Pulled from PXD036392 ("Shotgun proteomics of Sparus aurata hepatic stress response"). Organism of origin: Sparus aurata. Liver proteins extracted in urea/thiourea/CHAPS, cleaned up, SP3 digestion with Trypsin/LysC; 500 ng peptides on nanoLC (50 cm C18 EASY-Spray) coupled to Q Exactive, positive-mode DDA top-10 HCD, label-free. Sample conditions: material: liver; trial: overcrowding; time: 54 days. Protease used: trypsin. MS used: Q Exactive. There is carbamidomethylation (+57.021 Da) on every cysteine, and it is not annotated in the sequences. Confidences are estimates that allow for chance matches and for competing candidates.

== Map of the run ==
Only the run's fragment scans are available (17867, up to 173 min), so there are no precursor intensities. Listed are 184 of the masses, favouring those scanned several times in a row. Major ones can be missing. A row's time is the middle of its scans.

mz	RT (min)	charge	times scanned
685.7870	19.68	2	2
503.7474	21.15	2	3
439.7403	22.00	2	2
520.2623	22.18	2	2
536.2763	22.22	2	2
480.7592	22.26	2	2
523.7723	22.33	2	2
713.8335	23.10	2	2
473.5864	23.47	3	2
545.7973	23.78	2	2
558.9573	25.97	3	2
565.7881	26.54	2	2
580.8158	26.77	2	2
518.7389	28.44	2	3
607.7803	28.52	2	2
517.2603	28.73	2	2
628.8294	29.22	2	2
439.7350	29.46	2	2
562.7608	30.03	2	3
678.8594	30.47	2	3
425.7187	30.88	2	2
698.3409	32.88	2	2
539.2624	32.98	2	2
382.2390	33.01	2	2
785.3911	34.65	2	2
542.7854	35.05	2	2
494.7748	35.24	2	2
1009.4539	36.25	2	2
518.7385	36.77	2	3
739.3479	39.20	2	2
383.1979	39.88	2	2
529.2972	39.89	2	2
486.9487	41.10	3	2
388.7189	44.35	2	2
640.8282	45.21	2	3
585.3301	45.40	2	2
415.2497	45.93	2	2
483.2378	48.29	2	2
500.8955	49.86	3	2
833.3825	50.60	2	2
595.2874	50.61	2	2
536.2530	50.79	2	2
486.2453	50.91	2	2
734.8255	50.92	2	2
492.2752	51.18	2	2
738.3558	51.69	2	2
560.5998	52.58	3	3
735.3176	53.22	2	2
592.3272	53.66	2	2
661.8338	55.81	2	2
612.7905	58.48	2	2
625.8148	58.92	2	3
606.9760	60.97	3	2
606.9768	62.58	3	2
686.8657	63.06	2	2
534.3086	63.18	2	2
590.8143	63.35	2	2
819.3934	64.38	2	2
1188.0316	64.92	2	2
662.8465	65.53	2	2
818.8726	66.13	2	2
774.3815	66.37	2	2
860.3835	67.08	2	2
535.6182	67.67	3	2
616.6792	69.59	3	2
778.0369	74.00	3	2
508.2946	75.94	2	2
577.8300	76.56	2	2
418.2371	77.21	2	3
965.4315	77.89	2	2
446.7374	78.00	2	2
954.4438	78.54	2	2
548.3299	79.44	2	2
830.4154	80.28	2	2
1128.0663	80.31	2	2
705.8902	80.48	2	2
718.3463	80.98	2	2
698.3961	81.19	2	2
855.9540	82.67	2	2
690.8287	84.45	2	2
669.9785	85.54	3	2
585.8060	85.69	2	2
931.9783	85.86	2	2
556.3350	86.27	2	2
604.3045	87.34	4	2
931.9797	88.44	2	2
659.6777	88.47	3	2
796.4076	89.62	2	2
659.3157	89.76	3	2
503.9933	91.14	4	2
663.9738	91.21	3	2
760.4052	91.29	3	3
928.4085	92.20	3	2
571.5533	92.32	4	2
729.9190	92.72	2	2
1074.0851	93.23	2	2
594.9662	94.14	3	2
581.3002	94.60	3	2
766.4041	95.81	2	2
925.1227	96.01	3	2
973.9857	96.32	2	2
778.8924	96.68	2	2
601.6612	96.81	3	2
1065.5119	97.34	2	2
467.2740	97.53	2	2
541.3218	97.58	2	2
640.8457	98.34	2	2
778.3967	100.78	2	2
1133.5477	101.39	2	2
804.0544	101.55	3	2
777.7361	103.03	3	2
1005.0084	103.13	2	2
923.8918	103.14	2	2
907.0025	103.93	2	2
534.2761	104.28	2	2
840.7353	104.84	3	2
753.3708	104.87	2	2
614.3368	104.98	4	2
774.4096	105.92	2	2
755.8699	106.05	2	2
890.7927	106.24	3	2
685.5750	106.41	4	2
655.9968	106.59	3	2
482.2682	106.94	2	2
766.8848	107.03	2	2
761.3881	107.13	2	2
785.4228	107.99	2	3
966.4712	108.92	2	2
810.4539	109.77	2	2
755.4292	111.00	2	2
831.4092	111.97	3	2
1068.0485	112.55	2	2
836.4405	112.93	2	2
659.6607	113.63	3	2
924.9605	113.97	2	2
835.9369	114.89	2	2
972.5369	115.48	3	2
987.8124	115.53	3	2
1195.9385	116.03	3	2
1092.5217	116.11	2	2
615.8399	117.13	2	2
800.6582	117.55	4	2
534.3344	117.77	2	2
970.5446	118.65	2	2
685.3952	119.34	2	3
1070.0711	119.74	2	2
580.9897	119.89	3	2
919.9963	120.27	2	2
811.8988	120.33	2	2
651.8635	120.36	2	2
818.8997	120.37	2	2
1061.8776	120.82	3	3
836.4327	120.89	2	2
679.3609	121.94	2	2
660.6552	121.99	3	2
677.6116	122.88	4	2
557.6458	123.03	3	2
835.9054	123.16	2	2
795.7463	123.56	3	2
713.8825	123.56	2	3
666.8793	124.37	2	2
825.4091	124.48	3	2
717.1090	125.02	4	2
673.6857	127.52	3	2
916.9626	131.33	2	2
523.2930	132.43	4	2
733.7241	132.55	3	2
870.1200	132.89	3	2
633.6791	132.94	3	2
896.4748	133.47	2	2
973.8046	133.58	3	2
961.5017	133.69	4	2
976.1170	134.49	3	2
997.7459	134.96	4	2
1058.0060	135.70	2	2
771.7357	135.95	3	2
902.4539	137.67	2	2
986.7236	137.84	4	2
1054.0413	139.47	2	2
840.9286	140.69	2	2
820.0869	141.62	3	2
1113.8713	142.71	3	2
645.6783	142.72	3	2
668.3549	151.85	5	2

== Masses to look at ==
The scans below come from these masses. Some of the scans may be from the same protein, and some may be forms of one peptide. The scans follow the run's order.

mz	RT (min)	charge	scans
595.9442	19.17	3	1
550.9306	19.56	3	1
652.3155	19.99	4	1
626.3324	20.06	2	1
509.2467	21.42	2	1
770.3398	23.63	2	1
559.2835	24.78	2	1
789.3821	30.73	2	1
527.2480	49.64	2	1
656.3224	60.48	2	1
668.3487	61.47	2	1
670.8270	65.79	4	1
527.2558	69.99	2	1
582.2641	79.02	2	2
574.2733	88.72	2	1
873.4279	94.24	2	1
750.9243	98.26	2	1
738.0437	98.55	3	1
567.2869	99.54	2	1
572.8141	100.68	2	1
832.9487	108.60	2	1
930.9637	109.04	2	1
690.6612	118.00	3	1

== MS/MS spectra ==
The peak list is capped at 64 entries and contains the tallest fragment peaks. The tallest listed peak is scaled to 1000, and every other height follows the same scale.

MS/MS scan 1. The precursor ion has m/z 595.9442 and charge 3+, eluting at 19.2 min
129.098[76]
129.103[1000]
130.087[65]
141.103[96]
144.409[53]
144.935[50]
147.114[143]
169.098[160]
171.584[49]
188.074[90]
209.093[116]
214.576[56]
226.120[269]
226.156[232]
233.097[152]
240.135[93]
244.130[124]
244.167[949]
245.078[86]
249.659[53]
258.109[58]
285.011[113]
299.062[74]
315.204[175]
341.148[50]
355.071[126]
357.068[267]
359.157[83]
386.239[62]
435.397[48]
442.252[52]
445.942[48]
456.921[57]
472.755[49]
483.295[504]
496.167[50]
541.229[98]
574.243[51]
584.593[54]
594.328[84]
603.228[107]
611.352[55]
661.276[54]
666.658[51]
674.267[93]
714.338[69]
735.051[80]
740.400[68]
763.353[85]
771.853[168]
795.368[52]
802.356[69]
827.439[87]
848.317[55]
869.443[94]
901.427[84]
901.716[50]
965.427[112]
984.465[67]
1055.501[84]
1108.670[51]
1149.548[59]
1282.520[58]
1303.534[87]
Interpreted peaks: 129.103 = y1-H2O | 130.087 = y1-NH3 | 141.103 = int PA-CO | 147.114 = y1 | 169.098 = int PA | 226.120 = b2-H2O | 226.156 = y2-H2O | 240.135 = int PAA | 244.130 = b2 | 244.167 = y2 | 245.078 = int DE | 258.109 = int EQ | 315.204 = y3 | 341.148 = b3-H2O | 359.157 = b3 | 386.239 = y4 | 483.295 = y5 | 594.328 = y6-NH3 | 603.228 = b5 | 611.352 = y6 | 714.338 = y13^2+ | 740.400 = y7 | 771.853 = y14^2+ | 802.356 = b7 | 869.443 = y8 | 984.465 = y9 | 1055.501 = y10 | 1303.534 = b11
First choice: DKDEDKADEEQPAAPK 99%
Protein: Mono-ADP ribosylhydrolase 2 (macrod2, A0A671YPJ0)

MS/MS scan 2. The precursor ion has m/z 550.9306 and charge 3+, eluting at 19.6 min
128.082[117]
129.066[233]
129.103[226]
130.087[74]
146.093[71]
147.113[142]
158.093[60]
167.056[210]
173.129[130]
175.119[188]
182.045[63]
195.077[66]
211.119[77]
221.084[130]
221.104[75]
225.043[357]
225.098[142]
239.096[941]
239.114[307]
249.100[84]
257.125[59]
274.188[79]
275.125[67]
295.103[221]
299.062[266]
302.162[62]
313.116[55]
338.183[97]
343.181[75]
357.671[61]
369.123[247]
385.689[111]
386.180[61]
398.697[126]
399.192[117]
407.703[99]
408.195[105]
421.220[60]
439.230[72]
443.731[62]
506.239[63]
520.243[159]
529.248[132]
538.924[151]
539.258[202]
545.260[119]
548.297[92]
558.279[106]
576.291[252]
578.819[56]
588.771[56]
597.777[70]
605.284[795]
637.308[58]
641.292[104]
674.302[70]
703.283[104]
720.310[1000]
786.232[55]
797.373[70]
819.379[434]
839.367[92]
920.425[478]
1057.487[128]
Interpreted peaks: 158.093 = y1-NH3 | 175.119 = y1 | 225.098 = int SH | 239.114 = b2-H2O | 257.125 = b2 | 274.188 = y2 | 275.125 = int HH | 338.183 = int LSH | 357.671 = b6-NH3^2+ | 407.703 = b7-H2O^2+ | 408.195 = b7-NH3^2+ | 439.230 = b4-H2O | 520.243 = y9-H2O^2+ | 529.248 = y9^2+ | 545.260 = parent-NH3^3+ | 576.291 = b5-H2O | 588.771 = y10-H2O^2+ | 597.777 = y10^2+ | 605.284 = y5 | 641.292 = y11^2+ | 703.283 = y6-NH3 | 720.310 = y6 | 819.379 = y7 | 920.425 = y8 | 1057.487 = y9
First choice: QQLSHHTVN[+0.9840]GCNVR 99%
Protein: Fumarylacetoacetase (FAH, A0A671THB9)

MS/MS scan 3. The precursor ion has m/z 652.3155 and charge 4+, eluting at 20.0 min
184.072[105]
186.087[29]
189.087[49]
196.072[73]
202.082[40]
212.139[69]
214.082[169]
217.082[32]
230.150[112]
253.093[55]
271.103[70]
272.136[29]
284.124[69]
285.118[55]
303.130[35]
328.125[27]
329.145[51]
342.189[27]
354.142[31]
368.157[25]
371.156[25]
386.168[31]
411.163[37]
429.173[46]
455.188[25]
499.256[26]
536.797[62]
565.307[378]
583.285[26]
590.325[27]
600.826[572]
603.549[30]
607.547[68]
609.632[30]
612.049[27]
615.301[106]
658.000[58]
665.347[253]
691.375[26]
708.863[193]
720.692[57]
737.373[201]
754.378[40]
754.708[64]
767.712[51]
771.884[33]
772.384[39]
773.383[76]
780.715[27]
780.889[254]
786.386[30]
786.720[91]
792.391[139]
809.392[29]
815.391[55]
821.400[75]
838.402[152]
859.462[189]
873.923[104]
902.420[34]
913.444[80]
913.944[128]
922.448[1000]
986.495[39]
Interpreted peaks: 184.072 = int SGG-H2O | 186.087 = int AGG | 189.087 = int TS | 202.082 = int SGG | 212.139 = int TK-H2O | 214.082 = b3-H2O | 217.082 = int SE | 230.150 = int TK | 271.103 = b4-H2O | 272.136 = y2-NH3 | 284.124 = int PAD | 303.130 = int SGGT | 328.125 = b5-H2O | 342.189 = int AGGR | 371.156 = int PADS | 429.173 = b6-H2O | 536.797 = y10^2+ | 565.307 = y11^2+ | 590.325 = y5 | 600.826 = y12^2+ | 615.301 = y19^3+ | 658.000 = y20^3+ | 665.347 = y13^2+ | 691.375 = y6 | 708.863 = y14^2+ | 720.692 = y22^3+ | 737.373 = y15^2+ | 754.378 = y23^3+ | 754.708 = y23^3+ isotope | 771.884 = y16-H2O^2+ | 772.384 = y16-H2O^2+ isotope | 773.383 = y24^3+ | 780.889 = y16^2+ | 792.391 = y25^3+ | 821.400 = y26^3+ | 838.402 = y17^2+ | 859.462 = y8 | 873.923 = y18^2+ | 913.444 = b11-H2O | 922.448 = y19^2+ | 986.495 = y20^2+
First choice: GSSGGTSTKPADSGSEAGGRPATSTLNR 99%
Protein: Eukaryotic translation initiation factor 4 gamma 1 (EIF4G1, A0A671XZG8)

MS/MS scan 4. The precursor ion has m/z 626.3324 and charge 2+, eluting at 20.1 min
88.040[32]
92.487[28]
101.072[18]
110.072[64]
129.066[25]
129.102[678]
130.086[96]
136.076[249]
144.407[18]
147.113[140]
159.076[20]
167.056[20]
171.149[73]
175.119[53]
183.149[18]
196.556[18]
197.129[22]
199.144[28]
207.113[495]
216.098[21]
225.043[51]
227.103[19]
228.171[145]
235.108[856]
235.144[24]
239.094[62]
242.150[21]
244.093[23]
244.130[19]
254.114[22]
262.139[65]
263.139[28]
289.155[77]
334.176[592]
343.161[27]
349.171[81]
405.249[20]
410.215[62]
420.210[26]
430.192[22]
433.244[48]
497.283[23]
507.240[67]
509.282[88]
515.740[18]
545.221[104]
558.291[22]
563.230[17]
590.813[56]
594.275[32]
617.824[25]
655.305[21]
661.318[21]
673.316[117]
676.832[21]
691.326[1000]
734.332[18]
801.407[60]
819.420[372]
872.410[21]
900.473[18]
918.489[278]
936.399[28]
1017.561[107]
Interpreted peaks: 88.040 = imm(D) | 129.102 = y1-H2O | 130.086 = y1-NH3 | 136.076 = imm(Y) | 147.113 = y1 | 159.076 = int SA | 171.149 = int VV-CO | 199.144 = int VV | 207.113 = a2 | 228.171 = int VK | 235.108 = b2 | 235.144 = int YV-CO | 244.130 = y2-H2O | 262.139 = y2 | 263.139 = int YV | 334.176 = b3 | 343.161 = int PSSA | 349.171 = y3 | 405.249 = a4 | 410.215 = y8^2+ | 420.210 = y4 | 430.192 = int PSSAS | 433.244 = b4 | 507.240 = y5 | 509.282 = y10^2+ | 545.221 = int PSSASD | 590.813 = y11^2+ | 594.275 = y6 | 617.824 = parent-NH3^2+ | 673.316 = y7-H2O | 691.326 = y7 | 801.407 = y8-H2O | 819.420 = y8 | 900.473 = y9-H2O | 918.489 = y9 | 1017.561 = y10
First choice: AYVVKPSSASDK 99%
Protein: Carboxymethylenebutenolidase homolog (CMBL, A0A671XEN8)

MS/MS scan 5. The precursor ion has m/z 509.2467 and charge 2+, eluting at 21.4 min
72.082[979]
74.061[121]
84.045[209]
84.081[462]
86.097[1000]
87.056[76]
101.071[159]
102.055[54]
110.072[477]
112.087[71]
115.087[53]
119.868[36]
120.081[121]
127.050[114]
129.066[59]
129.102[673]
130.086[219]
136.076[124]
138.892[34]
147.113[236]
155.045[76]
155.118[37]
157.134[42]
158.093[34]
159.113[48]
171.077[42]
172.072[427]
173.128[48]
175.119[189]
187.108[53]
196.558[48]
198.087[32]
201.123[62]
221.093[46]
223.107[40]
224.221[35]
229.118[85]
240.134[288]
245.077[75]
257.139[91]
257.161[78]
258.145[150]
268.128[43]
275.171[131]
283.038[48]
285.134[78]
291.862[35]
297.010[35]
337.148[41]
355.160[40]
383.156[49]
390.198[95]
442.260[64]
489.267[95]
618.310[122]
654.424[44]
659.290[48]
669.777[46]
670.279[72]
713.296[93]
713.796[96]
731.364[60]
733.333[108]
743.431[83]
Interpreted peaks: 72.082 = imm(V) | 84.045 = imm(E-H2O) | 84.081 = imm(K-NH3) | 86.097 = imm(L/I) | 87.056 = imm(N) | 101.071 = imm(Q) | 102.055 = imm(E) | 129.102 = y1-H2O | 130.086 = y1-NH3 | 147.113 = y1 | 155.045 = b2-NH3 | 172.072 = b2 | 201.123 = int ID-CO | 229.118 = int ID | 245.077 = int DE | 257.161 = a3 | 258.145 = y2-NH3 | 268.128 = b3-NH3 | 275.171 = y2 | 383.156 = b4-NH3 | 390.198 = y3 | 489.267 = y4 | 618.310 = y5 | 733.333 = y6
First choice: GNIDEVDQK 99%
Protein: 26S proteasome non-ATPase regulatory subunit 13 (PSMD13, A0A671WTY6)

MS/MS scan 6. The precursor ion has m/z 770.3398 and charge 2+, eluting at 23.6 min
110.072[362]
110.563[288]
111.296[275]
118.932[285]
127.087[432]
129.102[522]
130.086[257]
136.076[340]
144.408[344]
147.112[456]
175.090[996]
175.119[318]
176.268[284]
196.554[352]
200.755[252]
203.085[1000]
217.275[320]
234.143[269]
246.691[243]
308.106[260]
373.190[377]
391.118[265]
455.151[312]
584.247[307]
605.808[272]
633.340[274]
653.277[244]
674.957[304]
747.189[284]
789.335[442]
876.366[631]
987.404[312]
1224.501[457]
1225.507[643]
Interpreted peaks: 110.072 = imm(H) | 129.102 = y1-H2O | 130.086 = y1-NH3 | 136.076 = imm(Y) | 147.112 = y1 | 175.090 = a2 | 203.085 = b2 | 234.143 = y2 | 373.190 = b4 | 455.151 = int SHDD | 584.247 = y10^2+ | 789.335 = y7 | 876.366 = y8 | 987.404 = y9-NH3 | 1224.501 = y11 | 1225.507 = y11 isotope
First choice: AMIGYQSHDDTSSK 99%
Protein: Eukaryotic translation initiation factor 4E family member 1c (eif4e1c, A0A671YPX2)

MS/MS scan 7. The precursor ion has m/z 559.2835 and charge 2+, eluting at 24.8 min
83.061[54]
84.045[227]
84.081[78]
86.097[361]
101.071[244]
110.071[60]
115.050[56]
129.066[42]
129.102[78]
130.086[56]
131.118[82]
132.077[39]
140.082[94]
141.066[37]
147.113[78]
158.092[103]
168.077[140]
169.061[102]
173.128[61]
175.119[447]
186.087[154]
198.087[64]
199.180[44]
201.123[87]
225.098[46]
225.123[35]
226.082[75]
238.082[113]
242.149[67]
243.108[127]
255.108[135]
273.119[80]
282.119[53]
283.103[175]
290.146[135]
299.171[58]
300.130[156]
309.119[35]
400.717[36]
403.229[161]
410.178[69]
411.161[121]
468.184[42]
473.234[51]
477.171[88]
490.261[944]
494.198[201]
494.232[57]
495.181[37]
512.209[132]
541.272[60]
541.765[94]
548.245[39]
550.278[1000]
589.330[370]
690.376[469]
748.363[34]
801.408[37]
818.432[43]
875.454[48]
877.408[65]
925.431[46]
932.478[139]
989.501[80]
Interpreted peaks: 84.045 = imm(Q-NH3) | 86.097 = imm(L/I) | 101.071 = a1 | 115.050 = int GG | 158.092 = a2 | 168.077 = b2-H2O | 169.061 = b2-NH3 | 173.128 = int TV-CO | 175.119 = y1 | 186.087 = b2 | 201.123 = int TV | 225.098 = b3-H2O | 226.082 = b3-NH3 | 243.108 = b3 | 273.119 = y2-NH3 | 282.119 = b4-H2O | 283.103 = b4-NH3 | 290.146 = y2 | 300.130 = b4 | 400.717 = y7-H2O^2+ | 403.229 = y3 | 410.178 = b5-H2O | 411.161 = b5-NH3 | 473.234 = y4-NH3 | 490.261 = y4 | 512.209 = b6-NH3 | 550.278 = parent-H2O^2+ | 589.330 = y5 | 690.376 = y6 | 801.408 = y7-NH3 | 818.432 = y7 | 875.454 = y8 | 925.431 = b10-H2O | 932.478 = y9 | 989.501 = y10
First choice: QGGGQTVSLDR 99%
Protein: Metalloendopeptidase (LOC115580127, A0A671UHR6)

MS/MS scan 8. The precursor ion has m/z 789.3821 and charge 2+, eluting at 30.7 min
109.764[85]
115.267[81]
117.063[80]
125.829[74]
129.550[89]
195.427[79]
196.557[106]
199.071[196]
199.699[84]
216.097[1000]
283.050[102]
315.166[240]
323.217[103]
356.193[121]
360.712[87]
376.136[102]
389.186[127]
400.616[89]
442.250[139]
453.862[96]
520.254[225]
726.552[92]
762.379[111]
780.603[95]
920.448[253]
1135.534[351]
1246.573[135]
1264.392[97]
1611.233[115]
Interpreted peaks: 199.071 = b2-NH3 | 216.097 = b2 | 315.166 = b3 | 356.193 = int QVQ | 389.186 = y3-NH3 | 520.254 = y4 | 762.379 = y6 | 920.448 = y8 | 1135.534 = y10 | 1246.573 = y11-NH3
First choice: SQVQSQSAEINQMK 90%
Protein: General vesicular transport factor p115 (USO1, A0A671WUZ8)

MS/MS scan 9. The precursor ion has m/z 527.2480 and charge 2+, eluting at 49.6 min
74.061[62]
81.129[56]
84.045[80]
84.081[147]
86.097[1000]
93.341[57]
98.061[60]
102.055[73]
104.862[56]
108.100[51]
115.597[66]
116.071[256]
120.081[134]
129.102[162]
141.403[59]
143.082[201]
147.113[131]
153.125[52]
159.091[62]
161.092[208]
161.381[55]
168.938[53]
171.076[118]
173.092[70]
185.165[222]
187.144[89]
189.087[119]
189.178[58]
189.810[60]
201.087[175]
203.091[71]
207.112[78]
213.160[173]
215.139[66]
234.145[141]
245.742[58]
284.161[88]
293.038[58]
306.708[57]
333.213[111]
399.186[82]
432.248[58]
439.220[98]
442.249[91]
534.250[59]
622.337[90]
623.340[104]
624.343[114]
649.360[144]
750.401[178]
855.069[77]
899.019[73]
Interpreted peaks: nothing assigned
First choice: no confident match

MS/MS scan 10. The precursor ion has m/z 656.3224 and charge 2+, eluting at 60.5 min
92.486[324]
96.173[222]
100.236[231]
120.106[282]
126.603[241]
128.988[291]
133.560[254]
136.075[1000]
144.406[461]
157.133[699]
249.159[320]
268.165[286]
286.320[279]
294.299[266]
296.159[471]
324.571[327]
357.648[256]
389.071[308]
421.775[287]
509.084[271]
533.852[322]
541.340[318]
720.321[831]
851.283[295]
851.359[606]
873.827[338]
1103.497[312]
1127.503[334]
Interpreted peaks: 136.075 = imm(Y) | 157.133 = a2 | 720.321 = y7 | 851.359 = y8 | 1127.503 = y10
First choice: ALYIMGGNTESR 90%
Protein: Inosine-uridine preferring nucleoside hydrolase-like (LOC115576895, A0A671UFI0)

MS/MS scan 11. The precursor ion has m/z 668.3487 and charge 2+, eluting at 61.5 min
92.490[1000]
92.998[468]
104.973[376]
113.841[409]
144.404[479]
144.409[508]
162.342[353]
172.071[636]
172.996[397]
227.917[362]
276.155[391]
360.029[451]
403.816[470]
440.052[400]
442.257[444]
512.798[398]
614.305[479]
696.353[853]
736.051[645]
Interpreted peaks: 172.071 = b2 | 276.155 = y2 | 696.353 = y6
First choice: GNNLQIGTYVEK 90%
Protein: NADH-ubiquinone oxidoreductase 75 kDa subunit, mitochondrial (NDUFS1, A0A671UI22)

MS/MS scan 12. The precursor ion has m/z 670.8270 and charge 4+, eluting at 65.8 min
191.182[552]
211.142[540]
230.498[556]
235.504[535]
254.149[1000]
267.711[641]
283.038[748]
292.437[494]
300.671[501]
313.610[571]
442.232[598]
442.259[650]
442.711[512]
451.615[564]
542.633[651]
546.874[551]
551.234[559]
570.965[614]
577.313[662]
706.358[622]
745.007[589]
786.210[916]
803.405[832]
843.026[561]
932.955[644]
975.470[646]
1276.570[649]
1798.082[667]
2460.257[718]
Interpreted peaks: 577.313 = y5 | 706.358 = y6 | 803.405 = y7 | 932.955 = y16^2+ | 1276.570 = y11
First choice: GKDDITGEPLIQHDDDKPEALMSR 60%; else other 40%
Protein: GTP:AMP phosphotransferase AK3, mitochondrial (AK4, A0A671VDT3), if the peptide is right

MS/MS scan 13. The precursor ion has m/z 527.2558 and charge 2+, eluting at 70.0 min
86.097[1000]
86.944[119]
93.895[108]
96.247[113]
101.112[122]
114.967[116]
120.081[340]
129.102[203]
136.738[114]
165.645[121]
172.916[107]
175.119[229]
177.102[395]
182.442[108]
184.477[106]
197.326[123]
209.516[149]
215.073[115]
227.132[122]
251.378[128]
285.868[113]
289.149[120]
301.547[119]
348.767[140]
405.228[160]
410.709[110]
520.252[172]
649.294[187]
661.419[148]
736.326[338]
Interpreted peaks: 86.097 = imm(L/I) | 120.081 = imm(F) | 175.119 = y1 | 177.102 = a2 | 405.228 = y3 | 520.252 = y4 | 649.294 = b6 | 736.326 = y6
First choice: GFISEDMVR 99%
Protein: NADH-cytochrome b5 reductase (CYB5R3, A0A671XFI9)

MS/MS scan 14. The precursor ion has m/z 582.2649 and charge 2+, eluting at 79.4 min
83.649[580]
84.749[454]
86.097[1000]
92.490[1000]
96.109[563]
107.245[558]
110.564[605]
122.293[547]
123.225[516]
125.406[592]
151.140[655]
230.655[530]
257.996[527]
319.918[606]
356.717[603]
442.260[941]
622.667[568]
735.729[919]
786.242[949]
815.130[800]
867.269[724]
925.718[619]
Interpreted peaks: 442.260 = b3
First choice: RREEEECR 60%; else other 40%
Protein: Myosin X (MYO10, A0A671WQ54), if the peptide is right

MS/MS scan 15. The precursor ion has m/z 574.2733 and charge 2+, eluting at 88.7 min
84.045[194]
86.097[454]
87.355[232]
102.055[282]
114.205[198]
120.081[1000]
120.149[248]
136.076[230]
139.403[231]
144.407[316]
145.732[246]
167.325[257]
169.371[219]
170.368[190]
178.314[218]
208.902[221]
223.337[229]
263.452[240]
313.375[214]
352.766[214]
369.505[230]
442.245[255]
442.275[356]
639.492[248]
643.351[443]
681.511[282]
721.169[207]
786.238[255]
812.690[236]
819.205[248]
Interpreted peaks: 84.045 = imm(E-H2O) | 86.097 = imm(L/I) | 102.055 = imm(E) | 120.081 = imm(F) | 442.275 = y4 | 643.351 = y6
First choice: [+42.0106]-GEFESNPLGR 60%; else other 40%
Protein: Zgc:152951 (zgc:152951, A0A671XD13), if the peptide is right

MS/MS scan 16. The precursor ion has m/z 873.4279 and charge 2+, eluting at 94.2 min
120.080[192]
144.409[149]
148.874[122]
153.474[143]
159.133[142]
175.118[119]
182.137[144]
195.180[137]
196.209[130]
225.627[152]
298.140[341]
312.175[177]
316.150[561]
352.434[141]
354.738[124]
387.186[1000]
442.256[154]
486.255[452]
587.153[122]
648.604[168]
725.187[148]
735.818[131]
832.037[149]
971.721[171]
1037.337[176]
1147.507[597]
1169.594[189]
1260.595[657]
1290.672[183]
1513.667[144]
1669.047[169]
Interpreted peaks: 120.080 = imm(F) | 175.118 = y1 | 298.140 = b3-H2O | 312.175 = y2 | 316.150 = b3 | 387.186 = b4 | 486.255 = b5 | 1147.507 = y9 | 1260.595 = y10
First choice: [+42.0106]-SSVAVLTQESFNEHR 90%
Protein: Vigilin (HDLBP, A0A671VJ82)

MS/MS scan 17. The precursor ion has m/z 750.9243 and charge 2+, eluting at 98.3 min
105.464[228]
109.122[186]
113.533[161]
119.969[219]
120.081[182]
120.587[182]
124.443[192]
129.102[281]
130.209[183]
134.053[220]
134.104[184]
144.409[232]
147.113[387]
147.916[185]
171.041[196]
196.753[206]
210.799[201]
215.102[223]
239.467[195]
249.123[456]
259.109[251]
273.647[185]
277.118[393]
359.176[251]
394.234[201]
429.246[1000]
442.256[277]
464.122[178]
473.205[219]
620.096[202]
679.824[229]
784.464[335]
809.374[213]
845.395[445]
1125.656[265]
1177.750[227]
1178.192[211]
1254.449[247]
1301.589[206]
Interpreted peaks: 120.081 = imm(F) | 129.102 = y1-H2O | 147.113 = y1 | 249.123 = a2 | 259.109 = b2-H2O | 277.118 = b2 | 429.246 = y4 | 473.205 = b4-H2O | 784.464 = y7 | 1125.656 = y10
First choice: EFVDLLNLKPGQK 90%
Protein: phosphoethanolamine N-methyltransferase (pmt, A0A671VYI3)

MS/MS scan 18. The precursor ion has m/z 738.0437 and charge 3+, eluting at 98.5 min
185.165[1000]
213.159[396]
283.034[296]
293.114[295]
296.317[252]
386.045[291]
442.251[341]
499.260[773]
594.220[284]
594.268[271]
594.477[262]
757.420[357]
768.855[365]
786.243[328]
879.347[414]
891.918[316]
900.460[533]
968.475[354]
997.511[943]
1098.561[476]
Interpreted peaks: 185.165 = a2 | 213.159 = b2 | 293.114 = int EY | 499.260 = y10^2+ | 594.268 = int PPMGPN | 900.460 = y9 | 997.511 = y10 | 1098.561 = y11
First choice: VIEYEMLHVTPPMGPNSAVK 60%; else other 40%
Protein: Sulfide:quinone oxidoreductase, mitochondrial (SQOR, A0A671WFM8), if the peptide is right

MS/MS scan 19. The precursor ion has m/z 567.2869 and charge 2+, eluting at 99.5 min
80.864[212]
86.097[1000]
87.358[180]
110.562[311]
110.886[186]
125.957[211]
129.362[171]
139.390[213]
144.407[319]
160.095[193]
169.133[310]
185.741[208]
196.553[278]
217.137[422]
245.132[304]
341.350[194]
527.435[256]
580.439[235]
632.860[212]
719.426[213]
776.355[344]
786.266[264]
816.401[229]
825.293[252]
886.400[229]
Interpreted peaks: 86.097 = imm(L/I) | 217.137 = a2 | 245.132 = b2 | 776.355 = y7
First choice: IMLPWDSSGK 60%; else other 40%
Protein: DNA-(apurinic or apyrimidinic site) lyase (rps3, A0A671UC86), if the peptide is right

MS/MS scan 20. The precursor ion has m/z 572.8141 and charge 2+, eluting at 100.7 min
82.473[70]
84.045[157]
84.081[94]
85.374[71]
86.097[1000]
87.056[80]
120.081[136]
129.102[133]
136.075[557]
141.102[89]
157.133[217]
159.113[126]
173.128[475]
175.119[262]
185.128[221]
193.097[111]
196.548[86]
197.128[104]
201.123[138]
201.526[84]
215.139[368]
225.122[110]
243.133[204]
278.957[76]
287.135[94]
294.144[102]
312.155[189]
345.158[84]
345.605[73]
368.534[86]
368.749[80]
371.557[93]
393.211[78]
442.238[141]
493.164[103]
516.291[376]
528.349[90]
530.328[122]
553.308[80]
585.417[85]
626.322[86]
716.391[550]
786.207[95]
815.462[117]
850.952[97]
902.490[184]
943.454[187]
Interpreted peaks: 84.045 = imm(E-H2O) | 86.097 = imm(L/I) | 175.119 = y1 | 215.139 = a2 | 225.122 = b2-H2O | 243.133 = b2 | 287.135 = y2-NH3 | 312.155 = b3-H2O | 530.328 = y4 | 716.391 = y6 | 815.462 = y7 | 902.490 = y8
First choice: ELSVGELLER 99%
Protein: Metalloendopeptidase (LOC115580127, A0A671UHR6)

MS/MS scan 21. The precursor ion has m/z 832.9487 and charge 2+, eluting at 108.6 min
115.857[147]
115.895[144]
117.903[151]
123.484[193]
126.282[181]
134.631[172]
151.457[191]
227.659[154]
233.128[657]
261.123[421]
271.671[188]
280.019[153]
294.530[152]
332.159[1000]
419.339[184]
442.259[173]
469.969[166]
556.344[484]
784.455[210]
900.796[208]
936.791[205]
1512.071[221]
Interpreted peaks: nothing assigned
First choice: no peptide assigned

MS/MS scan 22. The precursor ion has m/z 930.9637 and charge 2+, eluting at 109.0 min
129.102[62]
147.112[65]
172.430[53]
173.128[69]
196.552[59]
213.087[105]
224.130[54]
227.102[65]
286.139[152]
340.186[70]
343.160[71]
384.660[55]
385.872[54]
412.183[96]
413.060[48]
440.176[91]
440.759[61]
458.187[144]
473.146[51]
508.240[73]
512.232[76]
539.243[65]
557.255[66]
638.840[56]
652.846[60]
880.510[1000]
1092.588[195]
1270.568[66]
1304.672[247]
Interpreted peaks: 129.102 = y1-H2O | 147.112 = y1 | 213.087 = int PD | 227.102 = int PE | 286.139 = b3 | 340.186 = int PEL | 343.160 = b4 | 440.176 = b5-H2O | 458.187 = b5 | 508.240 = int PPSPE | 539.243 = b6-H2O | 557.255 = b6 | 880.510 = y8 | 1092.588 = y10 | 1304.672 = y12
First choice: DGLGDVPDPDPPSPELLK 90%
Protein: Inosine-uridine preferring nucleoside hydrolase-like (LOC115576895, A0A671UFI0)

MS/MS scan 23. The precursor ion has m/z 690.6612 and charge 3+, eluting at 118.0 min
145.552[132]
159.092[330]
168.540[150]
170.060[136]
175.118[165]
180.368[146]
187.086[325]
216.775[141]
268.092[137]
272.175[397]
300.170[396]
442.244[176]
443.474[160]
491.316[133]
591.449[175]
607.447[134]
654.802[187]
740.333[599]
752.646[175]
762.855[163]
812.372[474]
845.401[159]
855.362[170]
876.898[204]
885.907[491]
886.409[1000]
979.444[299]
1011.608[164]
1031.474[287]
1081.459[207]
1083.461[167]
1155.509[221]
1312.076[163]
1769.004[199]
Interpreted peaks: 159.092 = imm(W) | 175.118 = y1 | 272.175 = a2 | 300.170 = b2 | 654.802 = y10^2+ | 740.333 = y5 | 812.372 = y13^2+ | 855.362 = y6 | 876.898 = y14-H2O^2+ | 885.907 = y14^2+ | 886.409 = y14^2+ isotope | 1081.459 = y8
First choice: LWFTVDRAPEDWEYSR 90%
Protein: NADH-cytochrome b5 reductase (CYB5R3, A0A671XFI9)

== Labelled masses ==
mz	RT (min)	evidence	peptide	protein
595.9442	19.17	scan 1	DKDEDKADEEQPAAPK	macrod2
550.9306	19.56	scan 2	QQLSHHTVN[+0.9840]GCNVR	FAH
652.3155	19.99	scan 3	GSSGGTSTKPADSGSEAGGRPATSTLNR	EIF4G1
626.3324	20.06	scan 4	AYVVKPSSASDK	CMBL
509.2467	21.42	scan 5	GNIDEVDQK	PSMD13
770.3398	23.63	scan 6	AMIGYQSHDDTSSK	eif4e1c
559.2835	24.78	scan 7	QGGGQTVSLDR	Metalloendopeptidase (A0A671UHR6)
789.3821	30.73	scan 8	SQVQSQSAEINQMK	USO1
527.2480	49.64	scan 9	not assigned	-
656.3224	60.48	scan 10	ALYIMGGNTESR	Inosine-uridine preferring nucleoside hydrolase-like (A0A671UFI0)
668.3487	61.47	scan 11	GNNLQIGTYVEK	NDUFS1
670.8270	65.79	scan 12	GKDDITGEPLIQHDDDKPEALMSR (uncertain)	AK4, if the peptide is right
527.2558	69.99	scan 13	GFISEDMVR	CYB5R3
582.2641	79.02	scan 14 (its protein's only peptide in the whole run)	RREEEECR (uncertain)	MYO10, if the peptide is right (rests on one peptide)
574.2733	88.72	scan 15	[+42.0106]-GEFESNPLGR (uncertain)	Zgc:152951 (A0A671XD13), if the peptide is right
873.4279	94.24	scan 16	[+42.0106]-SSVAVLTQESFNEHR	HDLBP
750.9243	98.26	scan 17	EFVDLLNLKPGQK	pmt
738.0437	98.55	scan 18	VIEYEMLHVTPPMGPNSAVK (uncertain)	SQOR, if the peptide is right
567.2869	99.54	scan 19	IMLPWDSSGK (uncertain)	rps3, if the peptide is right
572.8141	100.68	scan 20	ELSVGELLER	Metalloendopeptidase (A0A671UHR6)
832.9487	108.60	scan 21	not assigned	-
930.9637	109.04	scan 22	DGLGDVPDPDPPSPELLK	Inosine-uridine preferring nucleoside hydrolase-like (A0A671UFI0)
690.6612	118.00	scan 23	LWFTVDRAPEDWEYSR	CYB5R3

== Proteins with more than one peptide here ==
- Scans 7 and 20: 2 peptides of Metalloendopeptidase (LOC115580127, A0A671UHR6). These scans cover residues 33-42 and 148-158 of its 268 residues.
- Scans 10 and 22: 2 peptides of Inosine-uridine preferring nucleoside hydrolase-like (LOC115576895, A0A671UFI0). These scans cover residues 243-260 and 305-316 of its 472 residues.
- Scans 13 and 23: 2 peptides of NADH-cytochrome b5 reductase (CYB5R3, A0A671XFI9). These scans cover residues 256-280 of its 322 residues.